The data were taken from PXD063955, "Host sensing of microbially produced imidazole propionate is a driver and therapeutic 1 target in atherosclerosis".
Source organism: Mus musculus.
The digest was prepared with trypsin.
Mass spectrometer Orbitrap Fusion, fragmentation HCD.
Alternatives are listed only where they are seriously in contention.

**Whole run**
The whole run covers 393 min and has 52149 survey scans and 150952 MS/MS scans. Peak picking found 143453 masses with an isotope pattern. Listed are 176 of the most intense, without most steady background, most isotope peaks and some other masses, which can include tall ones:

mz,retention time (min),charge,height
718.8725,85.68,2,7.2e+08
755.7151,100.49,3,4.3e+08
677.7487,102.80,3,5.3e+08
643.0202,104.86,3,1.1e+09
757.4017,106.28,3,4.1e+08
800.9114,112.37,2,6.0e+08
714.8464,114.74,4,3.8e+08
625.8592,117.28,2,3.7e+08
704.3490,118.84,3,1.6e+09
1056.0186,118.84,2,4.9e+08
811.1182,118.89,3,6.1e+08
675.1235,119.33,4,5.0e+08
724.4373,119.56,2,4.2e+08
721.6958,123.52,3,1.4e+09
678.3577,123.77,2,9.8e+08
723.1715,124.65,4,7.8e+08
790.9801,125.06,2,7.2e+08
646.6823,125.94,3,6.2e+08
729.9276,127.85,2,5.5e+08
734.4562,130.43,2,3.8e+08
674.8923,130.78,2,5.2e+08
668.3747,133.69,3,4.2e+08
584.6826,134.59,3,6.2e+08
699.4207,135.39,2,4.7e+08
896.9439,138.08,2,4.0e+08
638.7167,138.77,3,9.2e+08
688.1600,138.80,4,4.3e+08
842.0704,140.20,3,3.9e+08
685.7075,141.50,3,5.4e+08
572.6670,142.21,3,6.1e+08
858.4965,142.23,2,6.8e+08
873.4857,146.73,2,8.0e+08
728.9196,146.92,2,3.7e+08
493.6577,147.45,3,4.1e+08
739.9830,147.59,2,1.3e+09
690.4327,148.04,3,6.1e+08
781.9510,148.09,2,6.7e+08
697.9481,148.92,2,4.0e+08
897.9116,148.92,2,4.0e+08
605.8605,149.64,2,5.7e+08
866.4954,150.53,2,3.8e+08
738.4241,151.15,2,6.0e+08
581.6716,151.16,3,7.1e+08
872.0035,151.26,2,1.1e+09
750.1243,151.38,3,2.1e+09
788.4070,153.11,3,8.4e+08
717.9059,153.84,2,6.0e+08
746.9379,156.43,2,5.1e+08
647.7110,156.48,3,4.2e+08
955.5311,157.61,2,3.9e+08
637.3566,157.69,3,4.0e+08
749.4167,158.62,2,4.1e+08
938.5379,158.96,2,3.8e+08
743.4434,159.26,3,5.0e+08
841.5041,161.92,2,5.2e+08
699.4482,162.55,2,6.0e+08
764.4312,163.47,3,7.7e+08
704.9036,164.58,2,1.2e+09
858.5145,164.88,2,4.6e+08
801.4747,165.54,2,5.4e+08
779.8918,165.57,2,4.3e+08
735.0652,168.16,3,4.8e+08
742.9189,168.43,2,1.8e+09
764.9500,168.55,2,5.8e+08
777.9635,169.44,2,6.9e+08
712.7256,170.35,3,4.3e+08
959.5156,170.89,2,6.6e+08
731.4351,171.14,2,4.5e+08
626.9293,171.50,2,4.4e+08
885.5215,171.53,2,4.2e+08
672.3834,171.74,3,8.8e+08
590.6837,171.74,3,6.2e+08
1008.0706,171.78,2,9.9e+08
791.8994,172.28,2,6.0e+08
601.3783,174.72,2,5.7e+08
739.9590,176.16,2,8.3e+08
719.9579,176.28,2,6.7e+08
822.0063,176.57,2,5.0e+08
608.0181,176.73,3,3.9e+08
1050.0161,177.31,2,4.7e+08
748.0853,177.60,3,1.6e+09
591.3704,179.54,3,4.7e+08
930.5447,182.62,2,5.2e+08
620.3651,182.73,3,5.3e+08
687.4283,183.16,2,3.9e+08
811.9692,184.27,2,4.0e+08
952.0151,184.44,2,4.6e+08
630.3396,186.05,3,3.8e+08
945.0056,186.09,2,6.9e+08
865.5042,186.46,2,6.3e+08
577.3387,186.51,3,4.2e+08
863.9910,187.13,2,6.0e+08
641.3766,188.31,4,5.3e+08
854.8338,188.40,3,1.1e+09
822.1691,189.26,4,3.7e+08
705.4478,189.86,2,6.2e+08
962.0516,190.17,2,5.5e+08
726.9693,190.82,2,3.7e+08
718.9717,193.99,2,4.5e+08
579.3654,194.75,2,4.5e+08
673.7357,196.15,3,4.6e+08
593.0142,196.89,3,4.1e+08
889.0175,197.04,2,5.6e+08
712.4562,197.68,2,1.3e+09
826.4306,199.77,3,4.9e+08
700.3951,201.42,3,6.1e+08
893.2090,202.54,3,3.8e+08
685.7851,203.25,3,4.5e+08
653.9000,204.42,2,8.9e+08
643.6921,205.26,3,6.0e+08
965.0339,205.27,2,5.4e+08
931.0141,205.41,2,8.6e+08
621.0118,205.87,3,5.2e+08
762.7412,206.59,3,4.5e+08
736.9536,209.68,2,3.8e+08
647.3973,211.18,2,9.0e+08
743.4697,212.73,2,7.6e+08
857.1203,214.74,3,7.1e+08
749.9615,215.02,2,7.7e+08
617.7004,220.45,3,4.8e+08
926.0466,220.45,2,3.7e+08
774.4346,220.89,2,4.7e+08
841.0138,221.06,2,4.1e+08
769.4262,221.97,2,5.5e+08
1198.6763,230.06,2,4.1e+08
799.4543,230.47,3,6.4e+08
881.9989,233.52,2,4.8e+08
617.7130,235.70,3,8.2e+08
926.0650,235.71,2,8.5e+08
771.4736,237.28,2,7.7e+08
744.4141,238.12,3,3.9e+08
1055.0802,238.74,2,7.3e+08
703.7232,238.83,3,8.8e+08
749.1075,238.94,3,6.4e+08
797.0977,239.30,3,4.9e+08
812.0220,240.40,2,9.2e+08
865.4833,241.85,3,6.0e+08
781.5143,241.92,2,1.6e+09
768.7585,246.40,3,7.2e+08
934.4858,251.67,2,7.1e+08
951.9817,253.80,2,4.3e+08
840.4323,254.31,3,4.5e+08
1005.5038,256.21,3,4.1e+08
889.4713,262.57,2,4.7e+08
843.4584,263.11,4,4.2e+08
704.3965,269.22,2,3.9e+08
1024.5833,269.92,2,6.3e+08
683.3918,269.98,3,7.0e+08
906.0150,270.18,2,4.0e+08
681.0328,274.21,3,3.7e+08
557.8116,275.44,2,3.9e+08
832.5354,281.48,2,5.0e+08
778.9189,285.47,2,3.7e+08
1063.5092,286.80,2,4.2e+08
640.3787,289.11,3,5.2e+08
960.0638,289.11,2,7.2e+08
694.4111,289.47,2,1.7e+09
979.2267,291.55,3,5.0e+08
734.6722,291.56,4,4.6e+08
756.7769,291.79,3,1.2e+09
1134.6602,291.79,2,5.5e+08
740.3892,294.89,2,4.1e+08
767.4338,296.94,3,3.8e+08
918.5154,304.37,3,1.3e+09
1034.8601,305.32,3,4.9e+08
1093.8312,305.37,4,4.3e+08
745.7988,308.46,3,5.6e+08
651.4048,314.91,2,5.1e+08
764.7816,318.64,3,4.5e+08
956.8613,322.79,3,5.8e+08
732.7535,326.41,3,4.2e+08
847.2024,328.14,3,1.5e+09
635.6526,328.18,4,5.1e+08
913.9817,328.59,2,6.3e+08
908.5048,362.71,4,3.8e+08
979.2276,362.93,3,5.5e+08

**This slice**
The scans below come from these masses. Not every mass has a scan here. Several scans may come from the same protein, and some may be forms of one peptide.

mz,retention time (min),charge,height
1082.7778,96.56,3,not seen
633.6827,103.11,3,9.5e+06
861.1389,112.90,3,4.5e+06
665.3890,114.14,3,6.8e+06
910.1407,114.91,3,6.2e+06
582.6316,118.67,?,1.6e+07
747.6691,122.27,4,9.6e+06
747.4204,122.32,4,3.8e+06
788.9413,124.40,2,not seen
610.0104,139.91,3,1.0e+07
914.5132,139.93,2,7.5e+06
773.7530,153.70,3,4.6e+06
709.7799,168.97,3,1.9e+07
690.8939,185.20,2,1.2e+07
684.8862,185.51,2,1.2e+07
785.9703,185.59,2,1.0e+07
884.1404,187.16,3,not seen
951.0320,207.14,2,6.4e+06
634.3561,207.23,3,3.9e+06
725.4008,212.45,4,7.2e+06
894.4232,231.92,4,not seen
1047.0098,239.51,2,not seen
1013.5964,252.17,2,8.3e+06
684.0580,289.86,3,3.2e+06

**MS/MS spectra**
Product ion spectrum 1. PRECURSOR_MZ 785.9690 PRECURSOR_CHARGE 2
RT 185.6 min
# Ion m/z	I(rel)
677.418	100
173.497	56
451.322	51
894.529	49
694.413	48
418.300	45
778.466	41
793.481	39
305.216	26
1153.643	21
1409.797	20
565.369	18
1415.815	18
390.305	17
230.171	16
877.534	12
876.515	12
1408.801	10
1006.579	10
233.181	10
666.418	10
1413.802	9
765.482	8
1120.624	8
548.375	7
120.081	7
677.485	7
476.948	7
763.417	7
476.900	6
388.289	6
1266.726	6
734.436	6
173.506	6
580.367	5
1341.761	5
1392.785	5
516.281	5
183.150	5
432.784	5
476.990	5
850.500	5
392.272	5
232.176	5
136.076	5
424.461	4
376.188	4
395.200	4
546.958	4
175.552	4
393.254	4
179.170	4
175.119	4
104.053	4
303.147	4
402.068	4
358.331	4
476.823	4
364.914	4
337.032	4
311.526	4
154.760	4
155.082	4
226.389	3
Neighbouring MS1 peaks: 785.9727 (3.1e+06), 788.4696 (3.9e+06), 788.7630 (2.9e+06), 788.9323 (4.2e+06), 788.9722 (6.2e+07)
Assigned peaks: immonium F 120.081, tag ion 305.216, internal-FEV 376.188, a1 390.305, b1 418.300, y1 451.322, b2 565.369, y2 580.367, a3 666.418, y3 677.418, b3 694.413, a4 765.482, y4 778.466, b4 793.481, b5-H2O 876.515, y5 877.534, b5 894.529, y6 1006.579, b7 1120.624, y7 1153.643
First choice: (tmtpro)-LFEVTPEK(tmtpro) (almost certain)

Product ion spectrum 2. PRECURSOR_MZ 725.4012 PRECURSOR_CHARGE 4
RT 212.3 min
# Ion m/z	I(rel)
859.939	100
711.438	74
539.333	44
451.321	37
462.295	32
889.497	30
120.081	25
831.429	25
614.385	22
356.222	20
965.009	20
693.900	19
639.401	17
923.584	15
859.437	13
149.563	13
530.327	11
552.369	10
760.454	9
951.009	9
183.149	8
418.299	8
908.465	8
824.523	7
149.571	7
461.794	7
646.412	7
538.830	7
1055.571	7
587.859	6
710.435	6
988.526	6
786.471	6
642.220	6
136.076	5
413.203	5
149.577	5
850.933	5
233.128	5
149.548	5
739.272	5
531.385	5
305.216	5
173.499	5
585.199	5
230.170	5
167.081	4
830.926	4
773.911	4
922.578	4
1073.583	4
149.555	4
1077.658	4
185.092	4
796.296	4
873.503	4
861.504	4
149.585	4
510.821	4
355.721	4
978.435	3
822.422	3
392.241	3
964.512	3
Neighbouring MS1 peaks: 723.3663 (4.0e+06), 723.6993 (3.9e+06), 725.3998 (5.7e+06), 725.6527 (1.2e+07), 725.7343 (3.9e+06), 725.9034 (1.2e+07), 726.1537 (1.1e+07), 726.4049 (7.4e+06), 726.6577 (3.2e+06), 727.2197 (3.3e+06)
Assigned peaks: tag ion 305.216, y1 451.321, b3^2 462.295, b5-NH3^2 538.830, b7^2 639.401, y13-H2O^2 850.933, y13^2 859.939, b3 923.584, y15-H2O^2 951.009, y16^2 988.526
First choice: (tmtpro)-K(tmtpro)GEGISPLREEAAGAEDEK(tmtpro) (less likely)

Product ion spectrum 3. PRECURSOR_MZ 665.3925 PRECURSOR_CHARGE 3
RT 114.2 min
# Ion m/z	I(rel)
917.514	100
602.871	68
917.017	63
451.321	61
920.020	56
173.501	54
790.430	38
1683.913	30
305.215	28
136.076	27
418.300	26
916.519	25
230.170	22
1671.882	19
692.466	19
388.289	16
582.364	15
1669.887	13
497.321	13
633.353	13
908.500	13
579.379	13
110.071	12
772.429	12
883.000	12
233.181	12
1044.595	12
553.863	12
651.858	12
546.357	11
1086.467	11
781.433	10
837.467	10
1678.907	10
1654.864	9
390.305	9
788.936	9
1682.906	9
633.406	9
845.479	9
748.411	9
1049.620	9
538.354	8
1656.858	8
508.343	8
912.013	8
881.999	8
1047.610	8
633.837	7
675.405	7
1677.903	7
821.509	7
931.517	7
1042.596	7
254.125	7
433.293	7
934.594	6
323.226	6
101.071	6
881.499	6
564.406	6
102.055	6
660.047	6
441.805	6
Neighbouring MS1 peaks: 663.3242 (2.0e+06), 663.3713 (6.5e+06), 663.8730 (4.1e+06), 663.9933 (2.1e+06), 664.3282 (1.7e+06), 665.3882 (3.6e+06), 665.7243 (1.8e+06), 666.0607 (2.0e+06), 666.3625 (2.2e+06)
Assigned peaks: immonium Q 101.071, immonium E 102.055, tag ion 305.215, a1 390.305, b1 418.300, y1 451.321, b2 546.357, y2 579.379, y7^2 602.871, b8^2 651.858, b3 675.405, y3 692.466, b10^2 772.429, y10^2 788.936, b4 790.430, y4 821.509, y5 934.594
First choice: (tmtpro)-IQEDNRLELQK(tmtpro) (almost certain)

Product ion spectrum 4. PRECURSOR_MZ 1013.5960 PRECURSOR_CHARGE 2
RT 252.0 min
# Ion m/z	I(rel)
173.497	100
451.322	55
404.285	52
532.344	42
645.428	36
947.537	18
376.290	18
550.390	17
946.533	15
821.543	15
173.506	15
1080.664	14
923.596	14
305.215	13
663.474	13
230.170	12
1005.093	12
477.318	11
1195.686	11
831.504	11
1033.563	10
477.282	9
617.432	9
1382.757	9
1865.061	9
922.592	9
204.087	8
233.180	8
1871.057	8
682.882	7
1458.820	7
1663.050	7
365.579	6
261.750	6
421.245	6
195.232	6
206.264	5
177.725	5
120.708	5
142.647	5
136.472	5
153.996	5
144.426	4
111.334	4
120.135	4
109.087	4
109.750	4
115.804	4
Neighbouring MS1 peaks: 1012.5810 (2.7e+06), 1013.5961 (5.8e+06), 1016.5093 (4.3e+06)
Assigned peaks: tag ion 305.215, a1 376.290, b1 404.285, y1 451.322, b2 532.344, y2 550.390, a3 617.432, b3 645.428, y3 663.474, y10-NH3^2 682.882, y5 821.543, b4 831.504, y6 922.592, b5 946.533, b5+i 947.537, precursor-NH3^2 1005.093, b6 1033.563, y8 1080.664, y9 1195.686
First choice: (tmtpro)-VQLWDSATGTLVK(tmtpro) (almost certain)

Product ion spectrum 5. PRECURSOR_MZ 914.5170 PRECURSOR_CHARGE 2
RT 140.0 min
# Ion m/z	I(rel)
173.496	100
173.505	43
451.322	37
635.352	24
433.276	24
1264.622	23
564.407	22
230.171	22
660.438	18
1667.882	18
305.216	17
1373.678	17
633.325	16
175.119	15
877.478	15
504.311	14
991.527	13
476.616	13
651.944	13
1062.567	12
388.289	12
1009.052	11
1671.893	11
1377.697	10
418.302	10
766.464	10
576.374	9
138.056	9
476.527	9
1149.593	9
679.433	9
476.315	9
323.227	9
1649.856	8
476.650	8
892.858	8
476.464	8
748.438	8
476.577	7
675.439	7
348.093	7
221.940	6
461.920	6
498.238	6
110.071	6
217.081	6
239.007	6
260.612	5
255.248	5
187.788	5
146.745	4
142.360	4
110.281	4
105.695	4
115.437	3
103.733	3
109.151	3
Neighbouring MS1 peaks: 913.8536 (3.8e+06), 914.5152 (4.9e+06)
Assigned peaks: tag ion 305.216, b1 433.276, y1 451.322, a2 476.315, b2 504.311, y2 564.407, b3 635.352, y3 679.433, b4 748.438, y4 766.464, b5 877.478, b6 991.527, b7 1062.567, b8 1149.593, b9 1264.622, b10 1377.697
First choice: (tmtpro)-QAMLENASDIK(tmtpro) (highly likely)

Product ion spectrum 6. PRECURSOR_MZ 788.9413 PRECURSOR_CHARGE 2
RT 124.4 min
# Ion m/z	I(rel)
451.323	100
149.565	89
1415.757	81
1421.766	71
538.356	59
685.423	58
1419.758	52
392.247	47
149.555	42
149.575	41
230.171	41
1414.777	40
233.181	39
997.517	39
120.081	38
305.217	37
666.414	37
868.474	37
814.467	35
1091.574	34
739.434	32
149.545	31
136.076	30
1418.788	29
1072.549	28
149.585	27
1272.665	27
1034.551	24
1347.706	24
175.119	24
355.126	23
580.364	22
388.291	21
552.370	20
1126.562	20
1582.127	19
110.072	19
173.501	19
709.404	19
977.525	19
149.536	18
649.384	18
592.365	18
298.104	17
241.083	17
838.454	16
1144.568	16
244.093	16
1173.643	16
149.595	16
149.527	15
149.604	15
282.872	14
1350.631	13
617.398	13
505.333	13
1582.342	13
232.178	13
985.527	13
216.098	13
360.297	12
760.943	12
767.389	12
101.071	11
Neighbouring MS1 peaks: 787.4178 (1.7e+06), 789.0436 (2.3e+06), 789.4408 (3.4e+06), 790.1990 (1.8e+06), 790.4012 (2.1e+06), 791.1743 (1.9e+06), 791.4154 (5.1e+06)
Assigned peaks: immonium F 120.081, tag ion 305.217, b1 392.247, y1 451.323, b2 505.333, y2 580.364, b3 592.365, y3 709.404, b4 739.434, y4 838.454, b5 868.474, y5 985.527, b6 997.517, y6 1072.549, b7 1126.562
First choice: (tmtpro)-SISFEEEK(tmtpro) (almost certain)

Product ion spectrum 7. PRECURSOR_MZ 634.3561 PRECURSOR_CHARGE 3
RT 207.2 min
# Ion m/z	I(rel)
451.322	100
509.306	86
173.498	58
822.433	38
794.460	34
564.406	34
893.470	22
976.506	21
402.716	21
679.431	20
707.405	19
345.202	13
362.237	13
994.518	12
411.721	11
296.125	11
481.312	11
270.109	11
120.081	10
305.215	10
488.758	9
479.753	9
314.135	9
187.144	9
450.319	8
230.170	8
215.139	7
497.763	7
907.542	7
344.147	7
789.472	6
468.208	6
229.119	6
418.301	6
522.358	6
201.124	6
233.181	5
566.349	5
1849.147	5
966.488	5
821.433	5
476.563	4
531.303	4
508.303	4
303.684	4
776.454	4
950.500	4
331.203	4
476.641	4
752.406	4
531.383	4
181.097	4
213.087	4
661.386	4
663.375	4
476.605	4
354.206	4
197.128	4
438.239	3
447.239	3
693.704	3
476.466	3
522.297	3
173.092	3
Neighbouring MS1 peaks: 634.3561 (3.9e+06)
Assigned peaks: immonium F 120.081, internal-AT 173.092, internal-TL-CO 187.144, internal-TL-H2O 197.128, internal-LD-CO 201.124, internal-TL 215.139, internal-LD 229.119, internal-PTD-H2O 296.125, tag ion 305.215, internal-PTD 314.135, internal-LDD 344.147, b1 362.237, y1 451.322, a2 481.312, b2 509.306, y2 564.406, y3 679.431, b4 707.405, y4-H2O 776.454, y4 794.460, b5 822.433, b6 893.470, y5 907.542, b7-H2O 976.506, b7 994.518
First choice: (tmtpro)-GFPTDATLDDIK(tmtpro) (almost certain)

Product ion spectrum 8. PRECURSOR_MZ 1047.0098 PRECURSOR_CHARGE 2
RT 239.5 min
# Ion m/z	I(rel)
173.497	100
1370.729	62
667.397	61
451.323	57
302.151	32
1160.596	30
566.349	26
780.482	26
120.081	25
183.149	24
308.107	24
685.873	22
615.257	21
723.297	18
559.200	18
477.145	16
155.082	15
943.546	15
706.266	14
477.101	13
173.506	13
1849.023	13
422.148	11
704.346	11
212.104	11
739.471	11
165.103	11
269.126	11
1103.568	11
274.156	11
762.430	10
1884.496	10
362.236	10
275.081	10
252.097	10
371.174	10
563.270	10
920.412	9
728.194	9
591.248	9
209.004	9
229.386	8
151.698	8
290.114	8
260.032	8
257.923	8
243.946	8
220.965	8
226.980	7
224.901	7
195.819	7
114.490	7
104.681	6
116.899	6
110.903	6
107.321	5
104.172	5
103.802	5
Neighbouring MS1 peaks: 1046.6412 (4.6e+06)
Assigned peaks: immonium F 120.081, internal-PG 155.082, internal-NP 212.104, internal-NPG 269.126, internal-C(cam)N 275.081, internal-PGF 302.151, b2 308.107, b3 422.148, y1 451.323, b5-NH3 559.200, y2 566.349, y3 667.397, y9^2 685.873, internal-PIGC(cam)YI 704.346, b6-NH3 706.266, b6 723.297, y4 780.482, y5 943.546, y6 1103.568, y7 1160.596, y9 1370.729
First choice: FC(cam)NPGFPIGC(cam)YITDK(tmtpro) (almost certain)

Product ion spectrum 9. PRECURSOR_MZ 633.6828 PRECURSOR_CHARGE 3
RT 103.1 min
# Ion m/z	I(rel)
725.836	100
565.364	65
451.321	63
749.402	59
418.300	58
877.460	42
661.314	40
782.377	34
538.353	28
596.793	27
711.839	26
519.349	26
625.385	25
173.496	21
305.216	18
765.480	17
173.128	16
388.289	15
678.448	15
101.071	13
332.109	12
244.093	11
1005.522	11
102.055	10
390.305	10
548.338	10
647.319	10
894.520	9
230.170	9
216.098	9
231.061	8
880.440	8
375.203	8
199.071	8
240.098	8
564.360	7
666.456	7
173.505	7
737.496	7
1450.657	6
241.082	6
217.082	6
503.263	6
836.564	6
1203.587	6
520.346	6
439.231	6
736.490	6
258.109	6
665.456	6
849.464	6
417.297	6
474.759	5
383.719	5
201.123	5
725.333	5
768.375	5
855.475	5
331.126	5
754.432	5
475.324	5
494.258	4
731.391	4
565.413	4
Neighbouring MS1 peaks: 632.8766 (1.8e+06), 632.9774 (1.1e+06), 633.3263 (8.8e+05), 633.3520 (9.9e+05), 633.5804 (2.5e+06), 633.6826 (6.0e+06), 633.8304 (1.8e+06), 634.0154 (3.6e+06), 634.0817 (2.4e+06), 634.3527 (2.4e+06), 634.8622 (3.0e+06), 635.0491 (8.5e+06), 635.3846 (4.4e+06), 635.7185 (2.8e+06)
Assigned peaks: immonium Q 101.071, immonium E 102.055, tag ion 305.216, internal-TDD 332.109, a1 390.305, b1 418.300, y1 451.321, b2 519.349, y2-NH3 548.338, y2 565.364, y3 678.448, b4-H2O 731.391, b4 749.402, y4 765.480, a5 849.464, b5 877.460, y5 894.520, b6 1005.522, b8-H2O 1203.587
First choice: (tmtpro)-ITDDQQESLNK(tmtpro) (almost certain)

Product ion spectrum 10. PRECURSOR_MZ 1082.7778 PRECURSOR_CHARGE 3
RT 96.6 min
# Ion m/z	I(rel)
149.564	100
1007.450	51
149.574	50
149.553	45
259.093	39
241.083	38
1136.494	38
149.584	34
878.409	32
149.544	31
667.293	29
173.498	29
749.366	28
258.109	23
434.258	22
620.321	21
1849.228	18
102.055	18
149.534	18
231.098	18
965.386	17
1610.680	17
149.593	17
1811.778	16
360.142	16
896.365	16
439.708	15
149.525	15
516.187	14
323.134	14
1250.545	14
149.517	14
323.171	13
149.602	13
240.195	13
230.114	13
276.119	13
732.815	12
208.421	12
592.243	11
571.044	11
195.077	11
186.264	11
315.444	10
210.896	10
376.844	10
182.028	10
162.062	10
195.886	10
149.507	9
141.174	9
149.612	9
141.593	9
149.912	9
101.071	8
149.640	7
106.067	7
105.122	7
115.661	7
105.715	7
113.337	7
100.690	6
Assigned peaks: -
First choice: no reliable match

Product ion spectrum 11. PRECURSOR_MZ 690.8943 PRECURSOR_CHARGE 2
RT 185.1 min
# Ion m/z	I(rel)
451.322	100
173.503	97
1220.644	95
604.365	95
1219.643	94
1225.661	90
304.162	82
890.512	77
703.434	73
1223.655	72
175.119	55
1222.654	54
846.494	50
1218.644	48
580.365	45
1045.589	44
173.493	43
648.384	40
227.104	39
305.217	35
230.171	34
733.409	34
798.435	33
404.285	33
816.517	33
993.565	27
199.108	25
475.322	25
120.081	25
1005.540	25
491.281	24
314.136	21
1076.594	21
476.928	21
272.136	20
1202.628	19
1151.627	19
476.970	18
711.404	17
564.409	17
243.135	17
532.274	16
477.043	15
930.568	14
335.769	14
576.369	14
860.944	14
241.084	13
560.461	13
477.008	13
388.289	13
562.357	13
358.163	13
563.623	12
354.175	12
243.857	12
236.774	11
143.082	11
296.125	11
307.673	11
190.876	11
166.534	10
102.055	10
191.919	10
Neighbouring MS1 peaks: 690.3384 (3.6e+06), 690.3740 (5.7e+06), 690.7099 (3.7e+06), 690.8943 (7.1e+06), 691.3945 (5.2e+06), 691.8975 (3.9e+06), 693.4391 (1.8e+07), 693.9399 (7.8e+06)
Assigned peaks: immonium E 102.055, immonium F 120.081, y1 175.119, y2-NH3 272.136, tag ion 305.217, internal-DIE 358.163, b2 491.281, a3 576.369, b3 604.365, y5 648.384, b4 733.409, b5 846.494, y7 890.512, b6 993.565, y8 1005.540
First choice: (tmtpro)-ADIELFVNR (almost certain)
Probable second peptide in the scan: (tmtpro)-VAEVLNDPESMEK(tmtpro), 3+, precursor 690.38. Ions: y1 451.322, b2 475.322, y2 580.365, b4 703.434, y3 711.404, y4 798.435, b5 816.517, b6 930.568, b7 1045.589

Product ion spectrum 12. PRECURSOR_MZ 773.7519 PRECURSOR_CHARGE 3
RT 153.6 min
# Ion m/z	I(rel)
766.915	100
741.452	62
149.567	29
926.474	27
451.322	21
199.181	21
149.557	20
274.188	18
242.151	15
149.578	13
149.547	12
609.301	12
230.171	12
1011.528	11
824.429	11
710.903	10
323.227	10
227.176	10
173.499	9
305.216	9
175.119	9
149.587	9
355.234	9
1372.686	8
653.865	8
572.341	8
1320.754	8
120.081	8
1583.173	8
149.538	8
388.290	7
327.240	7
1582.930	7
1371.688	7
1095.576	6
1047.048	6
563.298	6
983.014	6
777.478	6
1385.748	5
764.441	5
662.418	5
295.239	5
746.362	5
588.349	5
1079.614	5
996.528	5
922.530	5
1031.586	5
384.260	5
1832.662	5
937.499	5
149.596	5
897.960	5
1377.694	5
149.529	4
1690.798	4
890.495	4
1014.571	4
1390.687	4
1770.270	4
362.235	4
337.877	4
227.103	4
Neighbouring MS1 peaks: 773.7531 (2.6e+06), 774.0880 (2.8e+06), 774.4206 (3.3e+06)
Assigned peaks: immonium F 120.081, a2 199.181, b2 227.176, internal-LAG 242.151, tag ion 305.216, a4 327.240, b4 355.234, y1 451.322, y7^2 588.349, y8^2 653.865, y3-H2O 662.418, y10^2 766.915, y4 777.478, y11^2 824.429, y12^2 897.960, y13^2 926.474, y14^2 983.014, y15^2 1011.528, y16^2 1047.048
First choice: ILAGLGFDPEMQNRPTQK(tmtpro) (almost certain)

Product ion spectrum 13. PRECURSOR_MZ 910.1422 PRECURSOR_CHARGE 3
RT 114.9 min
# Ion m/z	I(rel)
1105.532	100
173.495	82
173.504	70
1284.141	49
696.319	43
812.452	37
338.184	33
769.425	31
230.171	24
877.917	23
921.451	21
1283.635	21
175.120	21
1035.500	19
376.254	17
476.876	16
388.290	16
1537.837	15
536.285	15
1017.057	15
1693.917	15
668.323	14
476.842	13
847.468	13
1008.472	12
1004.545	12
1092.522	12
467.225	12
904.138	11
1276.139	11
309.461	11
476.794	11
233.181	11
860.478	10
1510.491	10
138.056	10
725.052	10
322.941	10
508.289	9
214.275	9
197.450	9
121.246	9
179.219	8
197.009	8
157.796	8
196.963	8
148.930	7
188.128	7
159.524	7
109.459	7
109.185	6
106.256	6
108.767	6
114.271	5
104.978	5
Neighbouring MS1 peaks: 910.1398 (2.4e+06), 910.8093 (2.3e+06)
Assigned peaks: y1 175.120, y2 338.184, b1 376.254, y3 467.225, a2 508.289, b2 536.285, a3 668.323, b3 696.319, y10^2 769.425, b9^2 812.452, y12^2 847.468, precursor-H2O^3 904.138, y7 921.451, y8 1008.472, b13^2 1017.057, b6 1035.500, b7 1092.522, y9 1105.532, y10 1537.837, y12 1693.917
First choice: (tmtpro)-AC(cam)C(cam)PLEGVK(tmtpro)PSPQQTEYR (almost certain)

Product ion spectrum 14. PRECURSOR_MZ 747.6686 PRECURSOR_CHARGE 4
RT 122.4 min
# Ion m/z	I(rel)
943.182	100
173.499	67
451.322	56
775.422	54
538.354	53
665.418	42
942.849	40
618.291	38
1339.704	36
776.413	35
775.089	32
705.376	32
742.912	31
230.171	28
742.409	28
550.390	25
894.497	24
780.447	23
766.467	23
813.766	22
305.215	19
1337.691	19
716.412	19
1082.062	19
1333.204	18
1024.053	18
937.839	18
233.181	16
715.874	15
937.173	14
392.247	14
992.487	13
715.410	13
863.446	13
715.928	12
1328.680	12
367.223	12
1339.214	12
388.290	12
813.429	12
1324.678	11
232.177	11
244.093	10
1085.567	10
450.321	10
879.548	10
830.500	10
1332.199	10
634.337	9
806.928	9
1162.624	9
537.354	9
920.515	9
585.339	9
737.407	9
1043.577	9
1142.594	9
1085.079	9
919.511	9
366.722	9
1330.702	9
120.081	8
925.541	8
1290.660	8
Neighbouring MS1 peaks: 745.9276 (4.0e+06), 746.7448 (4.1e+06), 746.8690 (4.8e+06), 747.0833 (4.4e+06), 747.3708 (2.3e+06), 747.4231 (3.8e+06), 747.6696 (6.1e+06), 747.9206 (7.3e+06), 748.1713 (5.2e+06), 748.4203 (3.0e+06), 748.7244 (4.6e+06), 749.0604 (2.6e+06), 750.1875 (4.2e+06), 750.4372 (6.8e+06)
Assigned peaks: tag ion 305.215, b4^2 366.722, b1 392.247, y1 451.322, y2 550.390, y3 665.418, b4-NH3 715.410, b11^2 742.409, b11^2+i 742.912, b15^3 775.089, b15^3+i 775.422, y4 780.447, b12^2 806.928, b16^3 813.429, b16^3+i 813.766, b6-NH3 925.541
First choice: (tmtpro)-SPSRPLPEVTDEYK(tmtpro)N(deam)DVK(tmtpro) (highly likely)

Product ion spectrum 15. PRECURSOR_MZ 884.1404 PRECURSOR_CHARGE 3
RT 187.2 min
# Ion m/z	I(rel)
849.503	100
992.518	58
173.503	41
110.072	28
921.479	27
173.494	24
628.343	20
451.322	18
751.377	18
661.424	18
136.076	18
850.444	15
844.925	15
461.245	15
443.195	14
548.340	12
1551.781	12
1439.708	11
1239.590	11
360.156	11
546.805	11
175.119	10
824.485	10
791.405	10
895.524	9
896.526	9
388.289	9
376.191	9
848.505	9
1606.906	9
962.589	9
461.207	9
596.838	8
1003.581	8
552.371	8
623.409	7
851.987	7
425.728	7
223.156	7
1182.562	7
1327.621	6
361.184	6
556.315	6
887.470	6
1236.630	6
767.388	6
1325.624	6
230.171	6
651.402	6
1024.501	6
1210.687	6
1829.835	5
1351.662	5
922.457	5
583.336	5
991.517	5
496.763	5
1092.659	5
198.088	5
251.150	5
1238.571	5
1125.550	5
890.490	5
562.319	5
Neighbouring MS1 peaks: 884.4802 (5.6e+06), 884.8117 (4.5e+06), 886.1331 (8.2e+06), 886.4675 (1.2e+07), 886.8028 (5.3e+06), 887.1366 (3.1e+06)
Assigned peaks: immonium H 110.072, internal-HI-CO 223.156, internal-HI 251.150, internal-PFD 360.156, y1 451.322, internal-PFDT 461.207, y2 552.371, y3 623.409, b5 751.377, b14^2 844.925, y5 849.503, b6 850.444, b7 921.479, y6 962.589, b8 992.518, b10 1236.630, b11 1351.662, b13 1551.781
First choice: (tmtpro)-GGTC(cam)AVAAPFDTVHIPEATK(tmtpro) (almost certain)

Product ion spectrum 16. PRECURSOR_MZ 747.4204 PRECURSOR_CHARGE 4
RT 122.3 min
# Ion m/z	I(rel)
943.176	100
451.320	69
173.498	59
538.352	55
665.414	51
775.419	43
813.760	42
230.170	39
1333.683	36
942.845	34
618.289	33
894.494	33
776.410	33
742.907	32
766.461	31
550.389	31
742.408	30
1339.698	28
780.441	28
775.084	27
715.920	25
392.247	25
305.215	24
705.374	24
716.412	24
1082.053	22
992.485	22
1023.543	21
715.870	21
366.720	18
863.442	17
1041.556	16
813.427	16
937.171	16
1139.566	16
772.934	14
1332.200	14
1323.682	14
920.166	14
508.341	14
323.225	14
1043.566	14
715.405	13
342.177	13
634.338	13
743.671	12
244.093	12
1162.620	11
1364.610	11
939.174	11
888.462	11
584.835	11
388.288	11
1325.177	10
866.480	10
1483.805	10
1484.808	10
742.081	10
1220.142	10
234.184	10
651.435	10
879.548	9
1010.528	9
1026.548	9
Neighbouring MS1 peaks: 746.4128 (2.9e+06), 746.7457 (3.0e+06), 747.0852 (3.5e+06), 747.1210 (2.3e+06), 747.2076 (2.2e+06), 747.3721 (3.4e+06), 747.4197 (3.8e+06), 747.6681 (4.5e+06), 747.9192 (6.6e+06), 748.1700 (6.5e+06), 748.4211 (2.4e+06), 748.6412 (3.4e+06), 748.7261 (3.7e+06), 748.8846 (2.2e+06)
Relative to scan 14, the neutral mass is about 0.99 Da lighter. Shared peaks include that scan's b1, b4^2, b11^2, y1, y2 and y3.
Assigned peaks: tag ion 305.215, b4^2 366.720, b1 392.247, y1 451.320, y2 550.389, b8^2 584.835, y3 665.414, b4-NH3 715.405, b11^2 742.408, b11^2+i 742.907, b13^2 888.462, b11 1483.805, b11+i 1484.808
First choice: (tmtpro)-SPSRPLPEVTDEYK(tmtpro)NDVK(tmtpro) (highly likely)

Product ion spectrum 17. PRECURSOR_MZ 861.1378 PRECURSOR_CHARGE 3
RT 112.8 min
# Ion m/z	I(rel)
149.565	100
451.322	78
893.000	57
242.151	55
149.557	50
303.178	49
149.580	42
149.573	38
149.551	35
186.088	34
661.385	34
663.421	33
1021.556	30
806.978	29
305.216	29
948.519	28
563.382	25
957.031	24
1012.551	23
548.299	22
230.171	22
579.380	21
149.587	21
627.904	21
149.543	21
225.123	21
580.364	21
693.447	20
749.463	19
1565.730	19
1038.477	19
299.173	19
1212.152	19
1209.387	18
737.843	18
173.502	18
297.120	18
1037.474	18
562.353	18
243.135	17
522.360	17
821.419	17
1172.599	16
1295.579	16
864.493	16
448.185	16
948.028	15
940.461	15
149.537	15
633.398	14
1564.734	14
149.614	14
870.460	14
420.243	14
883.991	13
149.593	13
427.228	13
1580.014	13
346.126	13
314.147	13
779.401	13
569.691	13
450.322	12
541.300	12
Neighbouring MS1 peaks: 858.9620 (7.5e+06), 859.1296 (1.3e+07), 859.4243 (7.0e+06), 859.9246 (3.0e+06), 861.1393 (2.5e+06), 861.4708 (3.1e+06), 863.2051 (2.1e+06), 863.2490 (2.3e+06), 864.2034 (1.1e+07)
Assigned peaks: b2-NH3 225.123, b2 242.151, b3 299.173, tag ion 305.216, internal-QGQ 314.147, b4 427.228, y1 451.322, y2-H2O 562.353, y4^2 563.382, y2 580.364, y5^2 627.904, y6^2 663.421, y3 693.447, y8^2 749.463, b7-H2O 779.401, y9^2 806.978, y10^2 864.493, y11-H2O^2 883.991, y11^2 893.000, y12-H2O^2 948.028, y12-NH3^2 948.519, y12^2 957.031, y13-H2O^2 1012.551, y13^2 1021.556
First choice: LQGQLEQGDDTAAEK(tmtpro)LEK(tmtpro) (almost certain)

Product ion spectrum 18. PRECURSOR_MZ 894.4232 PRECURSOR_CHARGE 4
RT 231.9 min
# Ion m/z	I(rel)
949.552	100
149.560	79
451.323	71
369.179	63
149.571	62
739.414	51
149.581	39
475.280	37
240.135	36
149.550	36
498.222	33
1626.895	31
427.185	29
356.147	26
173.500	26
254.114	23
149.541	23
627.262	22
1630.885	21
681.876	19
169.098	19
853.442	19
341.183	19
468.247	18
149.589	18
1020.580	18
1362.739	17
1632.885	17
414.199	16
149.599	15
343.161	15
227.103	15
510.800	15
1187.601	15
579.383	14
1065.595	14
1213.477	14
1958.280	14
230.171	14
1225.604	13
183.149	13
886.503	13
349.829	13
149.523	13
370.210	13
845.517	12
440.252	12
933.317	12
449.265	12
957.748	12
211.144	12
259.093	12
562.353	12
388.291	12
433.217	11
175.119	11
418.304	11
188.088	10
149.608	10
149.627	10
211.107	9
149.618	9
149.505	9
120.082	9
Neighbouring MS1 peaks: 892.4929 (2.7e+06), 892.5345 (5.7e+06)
Assigned peaks: internal-PAA 240.135, b2 259.093, internal-PSSA 343.161, b3 356.147, internal-EPAA 369.179, y3^2 370.210, internal-PSSAA 414.199, b4 427.185, y1 451.323, internal-PAAEV 468.247, y5^2 475.280, b5 498.222, y6^2 510.800, y2-NH3 562.353, y2 579.383, b6 627.262, y10^2 681.876, y3 739.414, y5 949.552, y6 1020.580, y10 1362.739
First choice: (ac)-SEPAAEVPEPMEDC(cam)GQDASAVPSSAAPLC(cam)QK(tmtpro) (highly likely)

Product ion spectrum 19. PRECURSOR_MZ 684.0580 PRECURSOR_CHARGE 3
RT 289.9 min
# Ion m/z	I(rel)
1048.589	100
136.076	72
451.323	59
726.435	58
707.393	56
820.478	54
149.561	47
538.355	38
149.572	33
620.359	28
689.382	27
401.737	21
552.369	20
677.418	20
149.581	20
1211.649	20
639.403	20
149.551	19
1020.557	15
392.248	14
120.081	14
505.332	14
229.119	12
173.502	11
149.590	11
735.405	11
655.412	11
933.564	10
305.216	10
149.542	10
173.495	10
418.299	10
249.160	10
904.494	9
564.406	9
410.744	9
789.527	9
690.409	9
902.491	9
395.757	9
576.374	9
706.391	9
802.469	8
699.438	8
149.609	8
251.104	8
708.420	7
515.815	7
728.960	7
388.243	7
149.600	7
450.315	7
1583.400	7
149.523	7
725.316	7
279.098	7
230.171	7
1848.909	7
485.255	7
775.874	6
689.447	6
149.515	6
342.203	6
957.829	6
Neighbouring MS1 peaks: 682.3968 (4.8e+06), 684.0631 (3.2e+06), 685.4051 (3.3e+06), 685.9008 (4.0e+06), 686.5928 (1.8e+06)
Assigned peaks: immonium Y 136.076, internal-IN(deam) 229.119, internal-DY-CO 251.104, internal-DY 279.098, tag ion 305.216, internal-ILD 342.203, b1 392.248, y1 451.323, b2 505.332, y2 538.355, b3 620.359, y3 639.403, b4-H2O 689.382, b4 707.393, y4-H2O 708.420, y4 726.435, b5-H2O 802.469, b5 820.478, b6 933.564, b7 1048.589, b8 1211.649
First choice: (tmtpro)-SIN(deam)SILDYISTSK(tmtpro) (almost certain)

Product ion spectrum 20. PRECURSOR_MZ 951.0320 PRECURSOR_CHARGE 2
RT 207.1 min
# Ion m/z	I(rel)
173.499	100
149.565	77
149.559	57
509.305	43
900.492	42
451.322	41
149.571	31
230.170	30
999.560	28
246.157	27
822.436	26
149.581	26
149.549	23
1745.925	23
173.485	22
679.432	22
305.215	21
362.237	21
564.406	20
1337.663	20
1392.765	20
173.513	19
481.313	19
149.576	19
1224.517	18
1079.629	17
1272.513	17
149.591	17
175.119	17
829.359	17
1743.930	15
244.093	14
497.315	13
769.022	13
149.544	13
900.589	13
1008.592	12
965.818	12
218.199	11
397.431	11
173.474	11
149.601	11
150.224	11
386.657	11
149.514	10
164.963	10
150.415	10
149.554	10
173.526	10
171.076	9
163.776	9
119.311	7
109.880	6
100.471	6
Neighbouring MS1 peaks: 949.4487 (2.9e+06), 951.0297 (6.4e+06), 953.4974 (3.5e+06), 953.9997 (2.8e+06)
The same neutral mass as scan 7, at another charge and at about the same time. The peaks in common include scan 7's b1, b2, b5, y1, y2 and y3.
Assigned peaks: tag ion 305.215, b1 362.237, y1 451.322, a2 481.313, b2 509.305, y2 564.406, y3 679.432, b5 822.436, y6 1008.592, y7 1079.629, b10 1337.663, y10 1392.765
First choice: (tmtpro)-GFPTDATLDDIK(tmtpro) (almost certain)

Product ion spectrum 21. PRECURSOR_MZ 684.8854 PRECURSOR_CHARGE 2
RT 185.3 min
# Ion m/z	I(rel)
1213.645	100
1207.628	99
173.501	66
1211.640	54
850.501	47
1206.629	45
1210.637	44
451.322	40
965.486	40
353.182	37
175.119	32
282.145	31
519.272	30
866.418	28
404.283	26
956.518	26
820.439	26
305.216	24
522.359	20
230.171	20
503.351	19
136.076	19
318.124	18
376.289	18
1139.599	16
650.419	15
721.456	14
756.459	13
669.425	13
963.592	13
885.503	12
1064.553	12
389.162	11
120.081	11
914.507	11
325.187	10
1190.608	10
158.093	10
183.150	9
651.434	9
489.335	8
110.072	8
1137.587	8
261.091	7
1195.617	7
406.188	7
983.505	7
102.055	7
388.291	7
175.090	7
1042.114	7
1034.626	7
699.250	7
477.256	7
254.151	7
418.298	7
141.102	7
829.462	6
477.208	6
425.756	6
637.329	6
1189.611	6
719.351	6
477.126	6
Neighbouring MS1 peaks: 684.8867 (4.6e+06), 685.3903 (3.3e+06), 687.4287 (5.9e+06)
Assigned peaks: immonium E 102.055, immonium F 120.081, y1-NH3 158.093, y1 175.119, tag ion 305.216, y2-NH3 318.124, a1 376.289, y3-NH3 389.162, b1 404.283, y3 406.188, b2 503.351, y4 519.272, b3 650.419, y6 719.351, b4 721.456, b5 850.501, y7 866.418, b6 963.592, y8 965.486, b7 1034.626
First choice: (tmtpro)-VVFAELAC(cam)R (almost certain)

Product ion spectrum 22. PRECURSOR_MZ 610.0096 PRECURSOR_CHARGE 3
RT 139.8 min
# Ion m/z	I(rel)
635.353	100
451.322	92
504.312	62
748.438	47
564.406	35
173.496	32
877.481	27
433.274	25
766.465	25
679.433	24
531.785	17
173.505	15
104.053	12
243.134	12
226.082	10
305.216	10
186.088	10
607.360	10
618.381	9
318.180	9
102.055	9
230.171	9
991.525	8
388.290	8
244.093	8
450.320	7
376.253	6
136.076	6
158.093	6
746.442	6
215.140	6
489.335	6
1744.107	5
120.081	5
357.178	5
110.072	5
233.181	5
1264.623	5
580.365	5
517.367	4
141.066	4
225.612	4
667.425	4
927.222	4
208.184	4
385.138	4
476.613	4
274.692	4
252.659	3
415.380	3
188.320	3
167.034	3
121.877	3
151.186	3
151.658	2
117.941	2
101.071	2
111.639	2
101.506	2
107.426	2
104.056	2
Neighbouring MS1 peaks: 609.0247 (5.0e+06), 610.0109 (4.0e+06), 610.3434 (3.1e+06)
Same neutral mass as scan 5, at another charge and at about the same time. Recurring here: that scan's b4, b5, b6, b9, y1, y2, y3 and y4.
Assigned peaks: immonium Q 101.071, immonium E 102.055, immonium M 104.053, internal-NA-CO 158.093, internal-NA 186.088, internal-LE-CO 215.140, internal-EN-H2O 226.082, internal-LE 243.134, internal-EN 244.093, tag ion 305.216, internal-LEN 357.178, b1 433.274, y1 451.322, b2 504.312, y2 564.406, a3 607.360, b3 635.353, y3 679.433, b4 748.438, y4 766.465, b5 877.481, b6 991.525, b9 1264.623
First choice: (tmtpro)-QAMLENASDIK(tmtpro) (almost certain)

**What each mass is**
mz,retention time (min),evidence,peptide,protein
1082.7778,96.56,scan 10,unassigned,-
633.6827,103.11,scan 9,(tmtpro)-ITDDQQESLNK(tmtpro),Ssb
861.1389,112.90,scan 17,LQGQLEQGDDTAAEK(tmtpro)LEK(tmtpro),Abcf1
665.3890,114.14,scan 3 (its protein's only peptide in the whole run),(tmtpro)-IQEDNRLELQK(tmtpro),Cactin (rests on one peptide)
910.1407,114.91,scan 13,(tmtpro)-AC(cam)C(cam)PLEGVK(tmtpro)PSPQQTEYR,Trmt2a
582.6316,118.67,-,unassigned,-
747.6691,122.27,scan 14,(tmtpro)-SPSRPLPEVTDEYK(tmtpro)N(deam)DVK(tmtpro),Ssb
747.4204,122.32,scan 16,(tmtpro)-SPSRPLPEVTDEYK(tmtpro)NDVK(tmtpro),Ssb
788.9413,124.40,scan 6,(tmtpro)-SISFEEEK(tmtpro),Tm9sf2
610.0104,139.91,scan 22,(tmtpro)-QAMLENASDIK(tmtpro),Abcf1
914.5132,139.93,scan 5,(tmtpro)-QAMLENASDIK(tmtpro),Abcf1
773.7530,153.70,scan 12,ILAGLGFDPEMQNRPTQK(tmtpro),Abcf1
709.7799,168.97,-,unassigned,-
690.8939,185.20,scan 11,(tmtpro)-ADIELFVNR,Tm9sf2
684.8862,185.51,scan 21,(tmtpro)-VVFAELAC(cam)R,Abcf1
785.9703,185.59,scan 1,(tmtpro)-LFEVTPEK(tmtpro),Utp4
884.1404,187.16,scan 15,(tmtpro)-GGTC(cam)AVAAPFDTVHIPEATK(tmtpro),Trmt2a
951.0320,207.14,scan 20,(tmtpro)-GFPTDATLDDIK(tmtpro),Ssb
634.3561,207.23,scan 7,(tmtpro)-GFPTDATLDDIK(tmtpro),Ssb
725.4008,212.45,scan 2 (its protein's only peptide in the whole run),(tmtpro)-K(tmtpro)GEGISPLREEAAGAEDEK(tmtpro) (only a guess),"Camsap2, if the peptide is right (rests on one peptide)"
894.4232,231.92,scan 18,(ac)-SEPAAEVPEPMEDC(cam)GQDASAVPSSAAPLC(cam)QK(tmtpro),Trmt2a
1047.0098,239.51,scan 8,FC(cam)NPGFPIGC(cam)YITDK(tmtpro),Tm9sf2
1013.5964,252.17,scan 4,(tmtpro)-VQLWDSATGTLVK(tmtpro),Utp4
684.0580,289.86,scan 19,(tmtpro)-SIN(deam)SILDYISTSK(tmtpro),Cops2

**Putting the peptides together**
- Scans 1 and 4: 2 peptides of U3 small nucleolar RNA-associated protein 4 homolog (Utp4, Q8R2N2). These scans cover residues 127-134 and 218-230 of its 686 residues.
- Scans 5, 12, 17, 21 and 22: 4 peptides of ATP-binding cassette sub-family F member 1 (Abcf1, Q6P542). These scans cover residues 287-297, 389-406, 426-443 and 743-751 of its 837 residues.
- Scans 6, 8 and 11: 3 peptides of Transmembrane 9 superfamily member 2 (Tm9sf2, P58021). These scans cover residues 57-65, 172-186 and 271-278 of its 662 residues.
- Scans 7, 9, 14, 16 and 20: 3 peptides of Lupus La protein homolog (Ssb, P32067). These scans cover residues 92-109, 117-128 and 317-327 of its 415 residues.
- Scans 13, 15 and 18: 3 peptides of tRNA (uracil-5-)-methyltransferase homolog A (Trmt2a, Q8BNV1). These scans cover residues 2-32, 213-230 and 257-276 of its 613 residues.